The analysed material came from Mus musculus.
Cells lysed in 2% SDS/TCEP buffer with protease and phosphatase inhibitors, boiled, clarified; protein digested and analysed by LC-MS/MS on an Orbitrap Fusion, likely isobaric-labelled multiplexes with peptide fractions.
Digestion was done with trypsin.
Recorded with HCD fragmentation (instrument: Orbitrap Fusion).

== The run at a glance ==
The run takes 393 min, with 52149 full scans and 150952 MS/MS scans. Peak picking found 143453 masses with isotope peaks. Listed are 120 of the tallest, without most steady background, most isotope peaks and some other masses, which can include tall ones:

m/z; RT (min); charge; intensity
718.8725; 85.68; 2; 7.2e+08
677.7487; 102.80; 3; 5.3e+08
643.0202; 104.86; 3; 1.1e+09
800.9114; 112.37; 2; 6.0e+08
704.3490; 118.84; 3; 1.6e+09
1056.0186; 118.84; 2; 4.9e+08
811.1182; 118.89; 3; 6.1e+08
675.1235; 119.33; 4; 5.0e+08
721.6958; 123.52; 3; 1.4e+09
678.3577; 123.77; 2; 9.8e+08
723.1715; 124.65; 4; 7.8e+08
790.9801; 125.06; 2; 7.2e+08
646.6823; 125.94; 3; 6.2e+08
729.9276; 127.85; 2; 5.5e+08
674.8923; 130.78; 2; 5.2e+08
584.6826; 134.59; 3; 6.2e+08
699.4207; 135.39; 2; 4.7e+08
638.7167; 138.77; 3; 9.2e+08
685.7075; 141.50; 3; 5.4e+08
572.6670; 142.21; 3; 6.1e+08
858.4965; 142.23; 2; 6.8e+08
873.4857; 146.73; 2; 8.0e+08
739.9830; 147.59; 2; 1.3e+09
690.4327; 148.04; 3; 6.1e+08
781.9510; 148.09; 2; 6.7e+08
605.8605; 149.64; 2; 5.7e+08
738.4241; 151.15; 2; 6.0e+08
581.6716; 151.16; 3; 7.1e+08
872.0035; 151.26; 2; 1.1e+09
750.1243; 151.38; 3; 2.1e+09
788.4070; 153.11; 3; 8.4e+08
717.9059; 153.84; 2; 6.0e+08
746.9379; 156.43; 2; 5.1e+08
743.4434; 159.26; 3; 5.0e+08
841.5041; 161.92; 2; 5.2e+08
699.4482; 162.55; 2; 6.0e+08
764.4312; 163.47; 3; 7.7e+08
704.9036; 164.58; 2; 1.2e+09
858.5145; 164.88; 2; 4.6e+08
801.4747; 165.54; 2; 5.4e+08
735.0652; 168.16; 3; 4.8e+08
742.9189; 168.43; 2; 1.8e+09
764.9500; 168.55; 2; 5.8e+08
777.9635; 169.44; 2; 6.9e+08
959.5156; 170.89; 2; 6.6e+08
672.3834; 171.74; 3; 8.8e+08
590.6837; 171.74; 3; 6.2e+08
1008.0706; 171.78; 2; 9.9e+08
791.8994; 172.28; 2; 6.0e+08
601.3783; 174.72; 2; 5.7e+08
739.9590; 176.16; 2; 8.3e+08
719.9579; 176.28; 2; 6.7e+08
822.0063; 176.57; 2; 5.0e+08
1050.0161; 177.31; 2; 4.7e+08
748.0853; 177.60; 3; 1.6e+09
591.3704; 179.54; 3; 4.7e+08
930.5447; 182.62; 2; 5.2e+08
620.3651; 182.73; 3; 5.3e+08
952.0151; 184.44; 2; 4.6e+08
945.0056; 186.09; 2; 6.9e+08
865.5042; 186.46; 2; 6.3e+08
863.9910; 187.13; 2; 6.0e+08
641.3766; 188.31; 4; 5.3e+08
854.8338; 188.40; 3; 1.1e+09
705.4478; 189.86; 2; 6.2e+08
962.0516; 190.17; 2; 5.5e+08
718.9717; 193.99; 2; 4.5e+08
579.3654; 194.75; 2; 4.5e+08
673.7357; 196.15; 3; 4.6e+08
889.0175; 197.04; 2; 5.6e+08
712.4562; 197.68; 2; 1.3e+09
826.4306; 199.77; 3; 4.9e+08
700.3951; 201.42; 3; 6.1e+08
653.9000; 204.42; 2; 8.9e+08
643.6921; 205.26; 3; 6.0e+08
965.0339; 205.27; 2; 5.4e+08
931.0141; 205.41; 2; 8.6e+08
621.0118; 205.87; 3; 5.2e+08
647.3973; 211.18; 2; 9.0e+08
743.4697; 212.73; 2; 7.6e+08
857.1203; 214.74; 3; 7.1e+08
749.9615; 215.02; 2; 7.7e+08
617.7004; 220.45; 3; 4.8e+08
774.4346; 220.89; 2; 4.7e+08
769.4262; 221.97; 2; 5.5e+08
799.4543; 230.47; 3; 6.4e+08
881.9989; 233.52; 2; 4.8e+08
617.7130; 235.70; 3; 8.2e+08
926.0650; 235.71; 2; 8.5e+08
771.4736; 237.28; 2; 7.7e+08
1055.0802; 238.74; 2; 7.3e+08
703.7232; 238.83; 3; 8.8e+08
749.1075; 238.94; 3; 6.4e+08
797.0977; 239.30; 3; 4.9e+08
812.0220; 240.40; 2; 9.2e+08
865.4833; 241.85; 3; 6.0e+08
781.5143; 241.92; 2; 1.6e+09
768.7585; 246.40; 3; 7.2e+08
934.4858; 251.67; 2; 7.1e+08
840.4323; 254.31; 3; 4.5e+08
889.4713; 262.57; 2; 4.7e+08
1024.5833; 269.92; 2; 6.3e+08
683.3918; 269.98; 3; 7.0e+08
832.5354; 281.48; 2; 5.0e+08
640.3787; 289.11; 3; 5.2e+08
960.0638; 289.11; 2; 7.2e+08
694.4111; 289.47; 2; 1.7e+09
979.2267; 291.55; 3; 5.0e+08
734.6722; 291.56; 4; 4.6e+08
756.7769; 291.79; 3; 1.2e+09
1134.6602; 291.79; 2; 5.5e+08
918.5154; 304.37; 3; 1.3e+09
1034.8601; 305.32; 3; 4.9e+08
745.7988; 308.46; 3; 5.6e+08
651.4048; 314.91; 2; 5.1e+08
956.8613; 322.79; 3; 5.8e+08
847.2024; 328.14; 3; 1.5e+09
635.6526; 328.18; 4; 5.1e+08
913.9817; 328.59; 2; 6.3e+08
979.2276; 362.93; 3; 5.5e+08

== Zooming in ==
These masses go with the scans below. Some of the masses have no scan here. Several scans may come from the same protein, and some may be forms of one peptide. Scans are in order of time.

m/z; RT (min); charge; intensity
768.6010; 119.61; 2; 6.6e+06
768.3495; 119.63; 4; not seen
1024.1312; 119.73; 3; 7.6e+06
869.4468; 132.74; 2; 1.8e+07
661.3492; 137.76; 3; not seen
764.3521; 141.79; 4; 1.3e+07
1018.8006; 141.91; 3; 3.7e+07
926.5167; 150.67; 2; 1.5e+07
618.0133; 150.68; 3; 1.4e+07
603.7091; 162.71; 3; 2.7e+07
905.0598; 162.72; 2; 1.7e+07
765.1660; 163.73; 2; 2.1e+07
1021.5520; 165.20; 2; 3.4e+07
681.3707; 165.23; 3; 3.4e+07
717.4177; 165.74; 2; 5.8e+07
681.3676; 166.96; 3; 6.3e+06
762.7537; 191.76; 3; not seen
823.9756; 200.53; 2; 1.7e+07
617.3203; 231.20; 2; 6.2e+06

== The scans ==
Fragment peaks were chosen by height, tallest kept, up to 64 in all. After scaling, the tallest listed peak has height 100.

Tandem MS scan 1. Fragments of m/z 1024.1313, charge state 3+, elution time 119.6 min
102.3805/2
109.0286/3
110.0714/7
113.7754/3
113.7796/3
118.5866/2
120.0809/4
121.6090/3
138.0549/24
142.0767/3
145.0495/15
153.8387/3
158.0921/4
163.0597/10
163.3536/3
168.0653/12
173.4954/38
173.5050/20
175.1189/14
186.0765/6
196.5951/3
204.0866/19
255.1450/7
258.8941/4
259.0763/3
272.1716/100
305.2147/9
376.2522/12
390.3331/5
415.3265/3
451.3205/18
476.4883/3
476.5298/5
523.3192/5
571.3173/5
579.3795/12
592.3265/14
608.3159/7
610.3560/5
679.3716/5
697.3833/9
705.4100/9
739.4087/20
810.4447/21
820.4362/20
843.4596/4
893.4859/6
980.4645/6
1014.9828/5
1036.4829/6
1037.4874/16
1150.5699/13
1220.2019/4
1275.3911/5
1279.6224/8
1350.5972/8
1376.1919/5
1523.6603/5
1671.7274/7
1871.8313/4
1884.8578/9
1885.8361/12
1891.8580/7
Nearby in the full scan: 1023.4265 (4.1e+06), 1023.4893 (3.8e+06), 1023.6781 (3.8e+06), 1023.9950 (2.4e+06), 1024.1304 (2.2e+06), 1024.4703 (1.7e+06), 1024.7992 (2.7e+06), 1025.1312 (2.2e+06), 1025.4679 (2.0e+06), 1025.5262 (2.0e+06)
Fragment ions:
451.3205,y1 +K(+304.21)
579.3795,y2 +Q
739.4087,y3 +C(+57.02)
810.4447,y4 +A
592.3265,b3 +(+304.21)-GTE
705.4100,b4 +L
820.4362,b5 +D
980.4645,b6 +C(+57.02)
1037.4874,b7 +G
1150.5699,b8 +I
1279.6224,b9 +E
893.4859,y5-CH4SO
305.2147,tag ion
Best match: (+304.21)-GTELDC(+57.02)GIETDSGTDEEM(+15.99)AC(+57.02)QK(+304.21) (almost certain, 99%)
From: Caspase-3 (Casp3, P70677)
Probable second peptide in the scan: (+304.21)-AFSSPQEEEEAGFTGR [z=2] - y1 175.1189, b2 523.3192, y6 608.3159, b3 610.3560, b4 697.3833, y14 1523.6603

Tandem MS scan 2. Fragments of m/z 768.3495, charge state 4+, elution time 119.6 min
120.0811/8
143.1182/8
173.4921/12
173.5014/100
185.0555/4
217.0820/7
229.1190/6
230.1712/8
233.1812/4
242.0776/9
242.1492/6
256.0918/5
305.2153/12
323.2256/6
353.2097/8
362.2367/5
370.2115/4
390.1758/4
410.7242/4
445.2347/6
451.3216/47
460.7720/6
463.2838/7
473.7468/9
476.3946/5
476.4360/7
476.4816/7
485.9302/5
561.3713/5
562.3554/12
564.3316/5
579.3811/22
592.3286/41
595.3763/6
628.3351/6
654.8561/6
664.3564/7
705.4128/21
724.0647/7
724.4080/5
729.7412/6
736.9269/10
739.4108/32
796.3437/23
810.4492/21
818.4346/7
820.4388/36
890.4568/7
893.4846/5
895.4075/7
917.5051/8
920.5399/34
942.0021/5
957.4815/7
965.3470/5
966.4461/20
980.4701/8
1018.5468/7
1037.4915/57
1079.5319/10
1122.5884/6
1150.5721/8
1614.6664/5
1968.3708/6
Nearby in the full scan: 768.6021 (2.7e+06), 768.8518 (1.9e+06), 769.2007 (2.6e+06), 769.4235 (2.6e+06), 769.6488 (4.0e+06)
The same neutral mass as scan 1, in a different charge state and at about the same time. Shared peaks include scan 1's b5, b6, b7, b8, y1, y2, y3 and y4.
Fragment ions:
451.3216,y1 +K(+304.21)
579.3811,y2 +Q
739.4108,y3 +C(+57.02)
370.2115,y3^2
810.4492,y4 +A
957.4815,y5 +M(+15.99)
362.2367,b1 +(+304.21)-G
463.2838,b2 +T
592.3286,b3 +E
705.4128,b4 +L
820.4388,b5 +D
980.4701,b6 +C(+57.02)
1037.4915,b7 +G
1150.5721,b8 +I
561.3713,y2-H2O
562.3554,y2-NH3
893.4846,y5-CH4SO
564.3316,a3
1122.5884,a8
217.0820,int(TD)
229.1190,int(LD)
305.2153,tag ion
Best match: (+304.21)-GTELDC(+57.02)GIETDSGTDEEM(+15.99)AC(+57.02)QK(+304.21) (almost certain, 99%)
From: Caspase-3 (Casp3, P70677)

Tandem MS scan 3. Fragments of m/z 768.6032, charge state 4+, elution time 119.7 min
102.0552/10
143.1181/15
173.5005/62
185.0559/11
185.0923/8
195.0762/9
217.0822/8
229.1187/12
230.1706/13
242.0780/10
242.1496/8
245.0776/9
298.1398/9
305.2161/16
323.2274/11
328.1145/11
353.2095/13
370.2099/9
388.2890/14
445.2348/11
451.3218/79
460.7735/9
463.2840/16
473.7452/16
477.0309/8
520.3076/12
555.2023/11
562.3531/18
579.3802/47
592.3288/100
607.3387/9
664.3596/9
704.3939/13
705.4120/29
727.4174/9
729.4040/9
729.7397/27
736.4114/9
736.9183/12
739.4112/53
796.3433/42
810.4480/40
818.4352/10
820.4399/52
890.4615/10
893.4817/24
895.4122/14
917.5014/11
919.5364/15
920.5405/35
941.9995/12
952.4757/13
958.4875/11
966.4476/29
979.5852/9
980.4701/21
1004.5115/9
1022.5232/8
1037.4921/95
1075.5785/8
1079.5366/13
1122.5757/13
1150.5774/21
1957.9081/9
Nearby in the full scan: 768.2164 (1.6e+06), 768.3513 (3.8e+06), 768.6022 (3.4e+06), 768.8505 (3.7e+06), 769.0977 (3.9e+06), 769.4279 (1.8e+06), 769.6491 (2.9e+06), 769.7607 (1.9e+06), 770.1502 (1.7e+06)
Fragment ions:
451.3218,y1 +K(+304.21)
579.3802,y2 +Q
739.4112,y3 +C(+57.02)
370.2099,y3^2
810.4480,y4 +A
463.2840,b2 +(+304.21)-GT
592.3288,b3 +E
705.4120,b4 +L
820.4399,b5 +D
980.4701,b6 +C(+57.02)
1037.4921,b7 +G
1150.5774,b8 +I
562.3531,y2-NH3
893.4817,y5-CH4SO
1022.5232,y6-CH4SO
952.4757,a6
1122.5757,a8
217.0822,int(TD)
229.1187,int(LD)
245.0776,int(DE)
102.0552,imm E
305.2161,tag ion
Best match: (+304.21)-GTELDC(+57.02)GIETDSGTDEEM(+15.99)AC(+57.02)QK(+304.21) isolated at M+1 (almost certain, 99%)
From: Caspase-3 (Casp3, P70677)

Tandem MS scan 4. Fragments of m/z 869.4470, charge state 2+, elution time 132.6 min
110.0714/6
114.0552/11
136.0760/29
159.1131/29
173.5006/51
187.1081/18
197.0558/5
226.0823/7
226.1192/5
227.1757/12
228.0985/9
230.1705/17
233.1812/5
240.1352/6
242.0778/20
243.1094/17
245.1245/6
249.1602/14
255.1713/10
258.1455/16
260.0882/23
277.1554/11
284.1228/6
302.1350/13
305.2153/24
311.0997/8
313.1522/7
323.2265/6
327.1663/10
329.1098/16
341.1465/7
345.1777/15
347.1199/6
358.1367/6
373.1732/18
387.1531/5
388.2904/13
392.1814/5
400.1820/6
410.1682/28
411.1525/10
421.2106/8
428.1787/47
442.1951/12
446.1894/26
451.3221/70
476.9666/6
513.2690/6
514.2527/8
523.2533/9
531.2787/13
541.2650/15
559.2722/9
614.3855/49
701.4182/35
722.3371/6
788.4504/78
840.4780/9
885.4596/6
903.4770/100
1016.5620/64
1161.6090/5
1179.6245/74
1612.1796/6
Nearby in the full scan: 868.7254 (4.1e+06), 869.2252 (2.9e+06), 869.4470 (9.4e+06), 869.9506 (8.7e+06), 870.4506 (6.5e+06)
Fragment ions:
451.3221,y1 +K(+304.21)
614.3855,y2 +Y
701.4182,y3 +S
788.4504,y4 +S
903.4770,y5 +D
1016.5620,y6 +L
1179.6245,y7 +Y
187.1081,b2 +SV
302.1350,b3 +D
446.1894,b5 +SG
559.2722,b6 +I
722.3371,b7 +Y
885.4596,y5-H2O
1161.6090,y7-H2O
284.1228,b3-H2O
428.1787,b5-H2O
541.2650,b6-H2O
159.1131,a2
531.2787,a6
240.1352,int(SGI-H2O)
242.0778,int(DSG-H2O)
249.1602,int(IY-CO)
258.1455,int(SGI)
260.0882,int(DSG)
277.1554,int(IY)
373.1732,int(DSGI)
392.1814,int(YLD)
421.2106,int(SGIY)
136.0760,imm Y
305.2153,tag ion
Best match: SVDSGIYLDSSYK(+304.21) (almost certain, 99%)
From: Caspase-3 (Casp3, P70677)

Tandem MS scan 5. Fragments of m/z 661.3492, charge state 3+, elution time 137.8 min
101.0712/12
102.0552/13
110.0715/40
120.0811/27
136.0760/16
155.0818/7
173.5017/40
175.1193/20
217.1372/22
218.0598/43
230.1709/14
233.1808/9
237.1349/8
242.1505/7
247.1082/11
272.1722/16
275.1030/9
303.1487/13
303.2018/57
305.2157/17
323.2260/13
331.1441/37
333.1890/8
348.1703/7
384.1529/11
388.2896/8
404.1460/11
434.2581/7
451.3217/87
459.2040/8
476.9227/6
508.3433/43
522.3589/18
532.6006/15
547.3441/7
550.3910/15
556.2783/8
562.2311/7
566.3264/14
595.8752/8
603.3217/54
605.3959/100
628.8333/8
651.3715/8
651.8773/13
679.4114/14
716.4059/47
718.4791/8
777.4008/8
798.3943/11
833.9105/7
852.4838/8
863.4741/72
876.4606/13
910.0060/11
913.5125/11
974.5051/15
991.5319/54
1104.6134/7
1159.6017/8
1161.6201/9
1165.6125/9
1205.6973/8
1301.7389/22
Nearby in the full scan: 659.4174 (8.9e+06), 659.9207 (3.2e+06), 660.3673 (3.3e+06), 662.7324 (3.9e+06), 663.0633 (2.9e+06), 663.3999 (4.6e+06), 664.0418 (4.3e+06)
Fragment ions:
451.3217,y1 +K(+304.21)
508.3433,y2 +G
605.3959,y3 +P
303.2018,y3^2
718.4791,y4 +L
217.1372,a2
991.5319,precursor^2
101.0712,imm Q
305.2157,tag ion
Best match: MLSSGVC(+57.02)TSNVQLPGK(+304.21) (more likely than not, 70%)
From: Retinol dehydrogenase 11 (Rdh11, Q9QYF1), if the peptide is right

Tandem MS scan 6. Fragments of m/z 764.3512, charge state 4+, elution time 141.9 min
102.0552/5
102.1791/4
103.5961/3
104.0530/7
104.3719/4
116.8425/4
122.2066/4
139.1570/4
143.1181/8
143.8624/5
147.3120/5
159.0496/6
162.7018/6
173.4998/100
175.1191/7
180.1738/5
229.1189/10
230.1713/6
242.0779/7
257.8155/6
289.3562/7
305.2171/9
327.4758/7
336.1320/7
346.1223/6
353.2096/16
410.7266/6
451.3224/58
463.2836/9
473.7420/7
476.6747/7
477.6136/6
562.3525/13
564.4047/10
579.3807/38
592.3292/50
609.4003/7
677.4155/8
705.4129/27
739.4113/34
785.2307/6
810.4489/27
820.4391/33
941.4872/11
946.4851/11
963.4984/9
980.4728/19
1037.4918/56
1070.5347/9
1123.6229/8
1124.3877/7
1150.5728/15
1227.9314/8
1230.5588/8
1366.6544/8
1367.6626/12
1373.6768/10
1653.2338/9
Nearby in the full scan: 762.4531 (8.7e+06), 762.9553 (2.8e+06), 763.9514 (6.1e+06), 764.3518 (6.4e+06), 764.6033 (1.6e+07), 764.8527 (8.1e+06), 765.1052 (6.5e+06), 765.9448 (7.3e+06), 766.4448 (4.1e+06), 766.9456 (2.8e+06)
Compared with scan 2, the neutral mass is about 15.99 Da lighter. Shared peaks include that scan's b5, b6, b7, b8, y1, y2, y3 and y4. Moved by the same mass: that scan's y5 to 941.4872.
Fragment ions:
451.3224,y1 +K(+304.21)
579.3807,y2 +Q
739.4113,y3 +C(+57.02)
810.4489,y4 +A
941.4872,y5 +M
1070.5347,y6 +E
463.2836,b2 +(+304.21)-GT
592.3292,b3 +E
705.4129,b4 +L
820.4391,b5 +D
980.4728,b6 +C(+57.02)
1037.4918,b7 +G
1150.5728,b8 +I
562.3525,y2-NH3
677.4155,a4
229.1189,int(LD)
102.0552,imm E
104.0530,imm M
305.2171,tag ion
Best match: (+304.21)-GTELDC(+57.02)GIETDSGTDEEMAC(+57.02)QK(+304.21) (almost certain, 99%)
From: Caspase-3 (Casp3, P70677)

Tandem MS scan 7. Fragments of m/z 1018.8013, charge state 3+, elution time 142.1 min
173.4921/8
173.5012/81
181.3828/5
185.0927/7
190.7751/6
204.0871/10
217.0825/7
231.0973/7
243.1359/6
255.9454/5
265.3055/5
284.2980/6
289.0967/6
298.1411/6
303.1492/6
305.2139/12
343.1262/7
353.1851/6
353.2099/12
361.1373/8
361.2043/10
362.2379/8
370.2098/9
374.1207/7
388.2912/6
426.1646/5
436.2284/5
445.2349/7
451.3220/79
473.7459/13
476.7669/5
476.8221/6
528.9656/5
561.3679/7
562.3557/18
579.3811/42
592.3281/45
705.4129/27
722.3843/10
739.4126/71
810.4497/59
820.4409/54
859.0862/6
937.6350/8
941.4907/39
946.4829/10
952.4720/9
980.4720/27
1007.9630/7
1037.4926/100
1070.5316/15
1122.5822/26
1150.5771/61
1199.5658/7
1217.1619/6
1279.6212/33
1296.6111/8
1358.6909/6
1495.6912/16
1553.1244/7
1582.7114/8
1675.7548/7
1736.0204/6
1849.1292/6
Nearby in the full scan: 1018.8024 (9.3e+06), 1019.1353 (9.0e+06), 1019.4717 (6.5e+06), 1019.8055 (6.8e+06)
Same neutral mass as scan 6, in a different charge state and at about the same time. The peaks in common include that scan's b7, b8, y1, y2, y3, y4, y5 and y6.
Fragment ions:
451.3220,y1 +K(+304.21)
579.3811,y2 +Q
739.4126,y3 +C(+57.02)
370.2098,y3^2
810.4497,y4 +A
941.4907,y5 +M
1070.5316,y6 +E
362.2379,b1 +(+304.21)-G
592.3281,b3 +TE
705.4129,b4 +L
820.4409,b5 +D
980.4720,b6 +C(+57.02)
1037.4926,b7 +G
1150.5771,b8 +I
1279.6212,b9 +E
1495.6912,b11 +TD
561.3679,y2-H2O
562.3557,y2-NH3
722.3843,y3-NH3
952.4720,a6
1122.5822,a8
217.0825,int(TD)
231.0973,int(TE)
243.1359,int(EL)
289.0967,int(C(+57.02)Q)
361.1373,int(TDSG)
374.1207,int(DEE)
305.2139,tag ion
Best match: (+304.21)-GTELDC(+57.02)GIETDSGTDEEMAC(+57.02)QK(+304.21) (almost certain, 99%)
From: Caspase-3 (Casp3, P70677)

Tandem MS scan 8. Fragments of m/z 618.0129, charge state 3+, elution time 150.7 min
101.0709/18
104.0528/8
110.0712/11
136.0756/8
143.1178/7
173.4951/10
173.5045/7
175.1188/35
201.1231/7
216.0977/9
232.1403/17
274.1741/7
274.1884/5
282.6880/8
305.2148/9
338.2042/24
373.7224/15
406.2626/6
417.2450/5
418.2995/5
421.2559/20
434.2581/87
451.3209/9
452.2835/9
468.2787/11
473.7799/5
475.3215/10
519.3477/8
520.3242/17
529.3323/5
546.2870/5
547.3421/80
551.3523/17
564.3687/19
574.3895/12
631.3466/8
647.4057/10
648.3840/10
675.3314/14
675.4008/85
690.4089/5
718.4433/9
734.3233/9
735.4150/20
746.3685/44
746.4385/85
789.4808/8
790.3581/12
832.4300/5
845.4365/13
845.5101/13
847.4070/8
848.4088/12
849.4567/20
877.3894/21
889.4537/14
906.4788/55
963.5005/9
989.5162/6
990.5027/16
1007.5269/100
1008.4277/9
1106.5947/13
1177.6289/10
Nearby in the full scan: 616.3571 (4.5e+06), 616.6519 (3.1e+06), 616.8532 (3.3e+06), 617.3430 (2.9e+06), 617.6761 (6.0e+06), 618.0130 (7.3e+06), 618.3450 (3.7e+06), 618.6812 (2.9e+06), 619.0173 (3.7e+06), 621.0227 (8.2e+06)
Fragment ions:
175.1188,y1 +R
274.1884,y2 +V
421.2559,y3 +F
520.3242,y4 +V
648.3840,y5 +Q
735.4150,y6 +S
849.4567,y7 +N
906.4788,y8 +G
1007.5269,y9 +T
1106.5947,y10 +V
1177.6289,y11 +A
434.2581,b1 +(+304.21)-E
547.3421,b2 +I
675.4008,b3 +Q
746.4385,b4 +A
845.5101,b5 +V
832.4300,y7-NH3
889.4537,y8-NH3
989.5162,y9-H2O
990.5027,y9-NH3
529.3323,b2-H2O
406.2626,a1
519.3477,a2
647.4057,a3
718.4433,a4
201.1231,int(VT)
216.0977,int(SQ)
101.0709,imm Q
305.2148,tag ion
Best match: (+304.21)-EIQAVTGNSQVFVR (almost certain, 99%)
From: Retinol dehydrogenase 11 (Rdh11, Q9QYF1)

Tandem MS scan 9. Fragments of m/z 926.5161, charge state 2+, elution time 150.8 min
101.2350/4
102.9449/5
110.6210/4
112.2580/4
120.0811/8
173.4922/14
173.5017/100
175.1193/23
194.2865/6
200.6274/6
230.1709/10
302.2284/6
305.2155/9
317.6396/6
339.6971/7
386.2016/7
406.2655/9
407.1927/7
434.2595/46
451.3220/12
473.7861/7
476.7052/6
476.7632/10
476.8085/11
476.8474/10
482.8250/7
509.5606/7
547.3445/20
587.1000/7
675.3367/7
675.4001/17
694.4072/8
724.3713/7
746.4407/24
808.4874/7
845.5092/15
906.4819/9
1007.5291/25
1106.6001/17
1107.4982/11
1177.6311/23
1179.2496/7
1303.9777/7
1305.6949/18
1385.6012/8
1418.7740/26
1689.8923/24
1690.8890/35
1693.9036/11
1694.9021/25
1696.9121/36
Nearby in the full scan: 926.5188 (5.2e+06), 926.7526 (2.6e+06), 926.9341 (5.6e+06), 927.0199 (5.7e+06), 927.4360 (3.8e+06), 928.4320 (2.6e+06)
Same neutral mass as scan 8, at another charge and at about the same time. Recurring here: that scan's b3, b4, b5, y1, y8, y9, y10 and y11.
Fragment ions:
175.1193,y1 +R
906.4819,y8
1007.5291,y9 +T
1106.6001,y10 +V
1177.6311,y11 +A
1305.6949,y12 +Q
1418.7740,y13 +I
434.2595,b1 +(+304.21)-E
547.3445,b2 +I
675.4001,b3 +Q
746.4407,b4 +A
845.5092,b5 +V
406.2655,a1
120.0811,imm F
305.2155,tag ion
Best match: (+304.21)-EIQAVTGNSQVFVR (almost certain, 99%)
From: Retinol dehydrogenase 11 (Rdh11, Q9QYF1)

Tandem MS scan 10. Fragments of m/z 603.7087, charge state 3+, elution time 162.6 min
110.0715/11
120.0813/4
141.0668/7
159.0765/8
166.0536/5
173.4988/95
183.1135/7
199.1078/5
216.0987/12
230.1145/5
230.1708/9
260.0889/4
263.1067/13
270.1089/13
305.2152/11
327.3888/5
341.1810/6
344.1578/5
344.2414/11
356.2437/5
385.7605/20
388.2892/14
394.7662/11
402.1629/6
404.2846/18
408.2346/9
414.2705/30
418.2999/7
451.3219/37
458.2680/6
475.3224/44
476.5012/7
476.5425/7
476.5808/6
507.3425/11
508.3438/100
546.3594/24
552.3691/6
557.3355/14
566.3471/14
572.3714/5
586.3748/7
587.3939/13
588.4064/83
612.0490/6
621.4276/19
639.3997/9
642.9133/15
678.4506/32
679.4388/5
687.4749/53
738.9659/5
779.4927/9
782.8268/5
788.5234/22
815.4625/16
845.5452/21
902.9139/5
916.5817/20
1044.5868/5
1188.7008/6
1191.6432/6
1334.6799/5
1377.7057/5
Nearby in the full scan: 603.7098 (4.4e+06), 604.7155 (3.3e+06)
Fragment ions:
451.3219,y1 +K(+304.21)
508.3438,y2 +G
621.4276,y3 +I
678.4506,y4 +G
779.4927,y5 +T
404.2846,b1 +(+304.21)-V
475.3224,b2 +A
588.4064,b3 +I
687.4749,b4 +V
788.5234,b5 +T
845.5452,b6 +G
916.5817,b7 +A
1188.7008,b10 +NTG
141.0668,int(TG-H2O)
159.0765,int(TG)
216.0987,int(NT)
230.1145,int(TGA)
344.1578,int(TGAN)
305.2152,tag ion
Best match: (+304.21)-VAIVTGANTGIGK(+304.21) (almost certain, 99%)
From: Retinol dehydrogenase 11 (Rdh11, Q9QYF1)

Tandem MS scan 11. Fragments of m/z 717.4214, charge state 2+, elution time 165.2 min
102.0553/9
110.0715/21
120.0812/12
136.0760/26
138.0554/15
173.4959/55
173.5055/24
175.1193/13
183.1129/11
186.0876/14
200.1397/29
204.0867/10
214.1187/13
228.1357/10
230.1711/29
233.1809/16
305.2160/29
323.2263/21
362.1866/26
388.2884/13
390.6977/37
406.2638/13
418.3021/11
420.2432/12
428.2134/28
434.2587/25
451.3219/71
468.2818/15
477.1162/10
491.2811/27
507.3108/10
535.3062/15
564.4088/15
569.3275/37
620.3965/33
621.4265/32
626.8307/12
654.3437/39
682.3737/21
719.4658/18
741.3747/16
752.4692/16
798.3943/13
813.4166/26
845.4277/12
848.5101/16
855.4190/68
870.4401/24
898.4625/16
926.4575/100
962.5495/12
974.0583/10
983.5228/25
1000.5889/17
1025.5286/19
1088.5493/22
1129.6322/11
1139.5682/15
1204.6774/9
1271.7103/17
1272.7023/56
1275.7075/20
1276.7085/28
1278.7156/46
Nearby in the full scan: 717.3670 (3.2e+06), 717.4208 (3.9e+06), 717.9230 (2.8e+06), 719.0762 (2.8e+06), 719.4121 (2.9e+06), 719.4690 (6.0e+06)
Fragment ions:
451.3219,y1 +K(+304.21)
564.4088,y2 +L
621.4265,y3 +G
752.4692,y4 +M
1000.5889,y6 +TF
434.2587,b1 +(+304.21)-E
535.3062,b2 +T
682.3737,b3 +F
813.4166,b4 +M
870.4401,b5 +G
983.5228,b6 +L
406.2638,a1
507.3108,a2
102.0553,imm E
120.0812,imm F
305.2160,tag ion
Best match: (+304.21)-ETFMGLK(+304.21) (almost certain, 99%)
From: Caspase-3 (Casp3, P70677)

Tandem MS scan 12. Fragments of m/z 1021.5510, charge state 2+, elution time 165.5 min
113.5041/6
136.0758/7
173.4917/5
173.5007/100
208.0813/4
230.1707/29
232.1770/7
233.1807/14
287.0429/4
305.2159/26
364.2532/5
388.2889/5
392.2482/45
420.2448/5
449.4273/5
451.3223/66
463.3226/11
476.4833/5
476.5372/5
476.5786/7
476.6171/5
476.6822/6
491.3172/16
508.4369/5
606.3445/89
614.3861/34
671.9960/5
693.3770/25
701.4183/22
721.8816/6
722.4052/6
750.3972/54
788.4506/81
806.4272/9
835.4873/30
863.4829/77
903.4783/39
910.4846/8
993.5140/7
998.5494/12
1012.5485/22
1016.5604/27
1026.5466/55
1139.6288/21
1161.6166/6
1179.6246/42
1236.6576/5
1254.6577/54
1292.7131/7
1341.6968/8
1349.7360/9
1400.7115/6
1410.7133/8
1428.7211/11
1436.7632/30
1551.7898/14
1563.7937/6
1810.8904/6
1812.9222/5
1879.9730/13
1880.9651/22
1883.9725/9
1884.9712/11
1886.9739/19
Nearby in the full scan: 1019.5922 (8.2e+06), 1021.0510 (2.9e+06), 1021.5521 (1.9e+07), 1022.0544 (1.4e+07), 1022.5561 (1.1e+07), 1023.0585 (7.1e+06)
Against scan 4, the neutral mass is about 304.21 Da heavier. Recurring here: scan 4's y1, y2, y3, y4, y5, y6 and y7. Shifted by that mass: that scan's b2 to 491.3172, b3 to 606.3445, b5 to 750.3972, b6 to 863.4829, b7 to 1026.5466.
Fragment ions:
451.3223,y1 +K(+304.21)
614.3861,y2 +Y
701.4183,y3 +S
788.4506,y4 +S
903.4783,y5 +D
1016.5604,y6 +L
1179.6246,y7 +Y
1292.7131,y8 +I
1349.7360,y9 +G
1436.7632,y10 +S
1551.7898,y11 +D
392.2482,b1 +(+304.21)-S
491.3172,b2 +V
606.3445,b3 +D
693.3770,b4 +S
750.3972,b5 +G
863.4829,b6 +I
1026.5466,b7 +Y
1139.6288,b8 +L
1254.6577,b9 +D
1341.6968,b10 +S
1428.7211,b11 +S
998.5494,y6-H2O
1161.6166,y7-H2O
1236.6576,b9-H2O
1410.7133,b11-H2O
364.2532,a1
463.3226,a2
722.4052,a5
835.4873,a6
1012.5485,precursor-H2O^2
136.0758,imm Y
305.2159,tag ion
Best match: (+304.21)-SVDSGIYLDSSYK(+304.21) (almost certain, 99%)
From: Caspase-3 (Casp3, P70677)

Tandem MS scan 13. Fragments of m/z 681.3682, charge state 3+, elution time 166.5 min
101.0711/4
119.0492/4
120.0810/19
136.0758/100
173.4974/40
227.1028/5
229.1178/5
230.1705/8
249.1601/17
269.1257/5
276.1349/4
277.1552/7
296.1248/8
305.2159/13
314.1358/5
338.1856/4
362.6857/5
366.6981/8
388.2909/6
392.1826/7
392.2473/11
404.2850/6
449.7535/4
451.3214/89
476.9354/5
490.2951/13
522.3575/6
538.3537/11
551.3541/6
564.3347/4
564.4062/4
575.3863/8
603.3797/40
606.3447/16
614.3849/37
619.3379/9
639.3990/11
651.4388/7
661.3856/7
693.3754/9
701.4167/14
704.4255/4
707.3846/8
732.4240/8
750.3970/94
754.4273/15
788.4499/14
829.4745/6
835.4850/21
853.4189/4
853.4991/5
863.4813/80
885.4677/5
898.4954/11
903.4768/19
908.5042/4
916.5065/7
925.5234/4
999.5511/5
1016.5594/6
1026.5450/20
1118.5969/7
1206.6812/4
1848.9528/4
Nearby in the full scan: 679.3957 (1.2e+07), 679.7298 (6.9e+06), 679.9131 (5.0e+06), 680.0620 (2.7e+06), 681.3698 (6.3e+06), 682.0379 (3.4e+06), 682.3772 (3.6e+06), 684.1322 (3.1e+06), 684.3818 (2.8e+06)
The same neutral mass as scan 12, at another charge. The peaks in common include that scan's b6, b7, y1, y2, y3, y4, y5 and y6.
Fragment ions:
451.3214,y1 +K(+304.21)
614.3849,y2 +Y
701.4167,y3 +S
788.4499,y4 +S
903.4768,y5 +D
1016.5594,y6 +L
392.2473,b1 +(+304.21)-S
606.3447,b3 +VD
693.3754,b4 +S
750.3970,b5 +G
863.4813,b6 +I
1026.5450,b7 +Y
885.4677,y5-H2O
835.4850,a6
229.1178,int(LD)
249.1601,int(IY-CO)
277.1552,int(IY)
392.1826,int(YLD)
136.0758,imm Y
305.2159,tag ion
Best match: (+304.21)-SVDSGIYLDSSYK(+304.21) (almost certain, 99%)
From: Caspase-3 (Casp3, P70677)

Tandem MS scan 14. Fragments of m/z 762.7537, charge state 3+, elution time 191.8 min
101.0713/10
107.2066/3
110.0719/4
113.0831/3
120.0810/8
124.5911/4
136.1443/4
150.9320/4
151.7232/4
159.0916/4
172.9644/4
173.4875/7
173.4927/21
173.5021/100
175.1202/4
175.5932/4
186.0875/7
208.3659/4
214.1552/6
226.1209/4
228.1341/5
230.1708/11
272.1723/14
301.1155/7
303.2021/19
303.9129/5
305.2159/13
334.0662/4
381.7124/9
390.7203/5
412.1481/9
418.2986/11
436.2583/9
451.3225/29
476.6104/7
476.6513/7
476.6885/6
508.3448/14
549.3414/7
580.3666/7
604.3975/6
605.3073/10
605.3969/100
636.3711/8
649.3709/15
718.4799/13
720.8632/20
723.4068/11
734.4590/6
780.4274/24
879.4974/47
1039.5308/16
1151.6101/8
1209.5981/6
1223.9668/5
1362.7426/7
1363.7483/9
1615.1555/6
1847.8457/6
Fragment ions:
451.3225,y1 +K(+304.21)
508.3448,y2 +G
605.3969,y3 +P
303.2021,y3^2
718.4799,y4 +L
436.2583,b1 +(+304.21)-M
549.3414,b2 +L
636.3711,b3 +S
723.4068,b4 +S
780.4274,b5 +G
879.4974,b6 +V
1039.5308,b7 +C(+57.02)
1209.5981,b9-H2O
228.1341,int(VQ)
101.0713,imm Q
305.2159,tag ion
Best match: (+304.21)-MLSSGVC(+57.02)TSNVQLPGK(+304.21) (almost certain, 99%)
From: Retinol dehydrogenase 11 (Rdh11, Q9QYF1)

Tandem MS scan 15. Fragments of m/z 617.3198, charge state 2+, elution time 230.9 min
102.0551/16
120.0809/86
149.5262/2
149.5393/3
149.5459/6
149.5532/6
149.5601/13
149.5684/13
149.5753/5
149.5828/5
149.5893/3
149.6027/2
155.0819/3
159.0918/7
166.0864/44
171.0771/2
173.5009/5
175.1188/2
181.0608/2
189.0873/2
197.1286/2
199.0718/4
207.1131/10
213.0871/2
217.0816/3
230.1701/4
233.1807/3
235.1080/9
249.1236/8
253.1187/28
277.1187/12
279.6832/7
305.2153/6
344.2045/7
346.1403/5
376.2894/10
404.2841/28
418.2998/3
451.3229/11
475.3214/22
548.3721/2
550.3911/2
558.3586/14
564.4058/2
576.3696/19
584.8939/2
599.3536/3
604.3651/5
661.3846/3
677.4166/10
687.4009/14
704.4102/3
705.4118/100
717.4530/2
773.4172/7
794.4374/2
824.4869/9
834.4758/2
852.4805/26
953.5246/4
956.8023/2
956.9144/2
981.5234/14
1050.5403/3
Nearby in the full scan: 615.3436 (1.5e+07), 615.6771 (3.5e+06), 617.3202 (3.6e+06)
Fragment ions:
166.0864,y1 +F
253.1187,y2 +S
404.2841,b1 +(+304.21)-V
475.3214,b2 +A
576.3696,b3 +T
705.4118,b4 +E
852.4805,b5 +F
981.5234,b6 +E
235.1080,y2-H2O
558.3586,b3-H2O
687.4009,b4-H2O
834.4758,b5-H2O
1050.5403,b7-H2O
376.2894,a1
548.3721,a3
677.4166,a4
824.4869,a5
953.5246,a6
189.0873,int(ES-CO)
199.0718,int(ES-H2O)
217.0816,int(ES)
249.1236,int(EF-CO)
277.1187,int(EF)
102.0551,imm E
120.0809,imm F
305.2153,tag ion
Best match: (+304.21)-VATEFESF (almost certain, 99%)
From: Caspase-3 (Casp3, P70677)

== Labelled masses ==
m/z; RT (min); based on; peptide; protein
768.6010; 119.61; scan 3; (+304.21)-GTELDC(+57.02)GIETDSGTDEEM(+15.99)AC(+57.02)QK(+304.21) isolated at M+1; Casp3
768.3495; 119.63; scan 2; (+304.21)-GTELDC(+57.02)GIETDSGTDEEM(+15.99)AC(+57.02)QK(+304.21); Casp3
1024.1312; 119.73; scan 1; (+304.21)-GTELDC(+57.02)GIETDSGTDEEM(+15.99)AC(+57.02)QK(+304.21); Casp3
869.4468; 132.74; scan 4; SVDSGIYLDSSYK(+304.21); Casp3
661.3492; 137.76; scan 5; MLSSGVC(+57.02)TSNVQLPGK(+304.21) (uncertain); Rdh11, if the peptide is right
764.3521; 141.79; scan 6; (+304.21)-GTELDC(+57.02)GIETDSGTDEEMAC(+57.02)QK(+304.21); Casp3
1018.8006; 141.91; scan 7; (+304.21)-GTELDC(+57.02)GIETDSGTDEEMAC(+57.02)QK(+304.21); Casp3
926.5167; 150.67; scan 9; (+304.21)-EIQAVTGNSQVFVR; Rdh11
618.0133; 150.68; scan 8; (+304.21)-EIQAVTGNSQVFVR; Rdh11
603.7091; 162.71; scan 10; (+304.21)-VAIVTGANTGIGK(+304.21); Rdh11
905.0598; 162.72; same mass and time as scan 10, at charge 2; (+304.21)-VAIVTGANTGIGK(+304.21); Rdh11
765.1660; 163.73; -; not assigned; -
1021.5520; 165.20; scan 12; (+304.21)-SVDSGIYLDSSYK(+304.21); Casp3
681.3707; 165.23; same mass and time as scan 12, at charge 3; (+304.21)-SVDSGIYLDSSYK(+304.21); Casp3
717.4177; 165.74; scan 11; (+304.21)-ETFMGLK(+304.21); Casp3
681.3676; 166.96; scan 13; (+304.21)-SVDSGIYLDSSYK(+304.21); Casp3
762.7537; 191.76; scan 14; (+304.21)-MLSSGVC(+57.02)TSNVQLPGK(+304.21); Rdh11
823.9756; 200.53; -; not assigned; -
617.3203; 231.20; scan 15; (+304.21)-VATEFESF; Casp3

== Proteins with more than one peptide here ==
- Scans 1, 2, 3, 4, 6, 7, 11, 12, 13 and 15: 4 peptides of Caspase-3 (Casp3, P70677). These scans cover residues 26-38, 76-82, 165-186 and 243-250 of its 277 residues.
- Scans 8, 9, 10 and 14: 3 peptides of Retinol dehydrogenase 11 (Rdh11, Q9QYF1). These scans cover residues 24-52 and 81-94 of its 316 residues. Scan 5 may belong here too.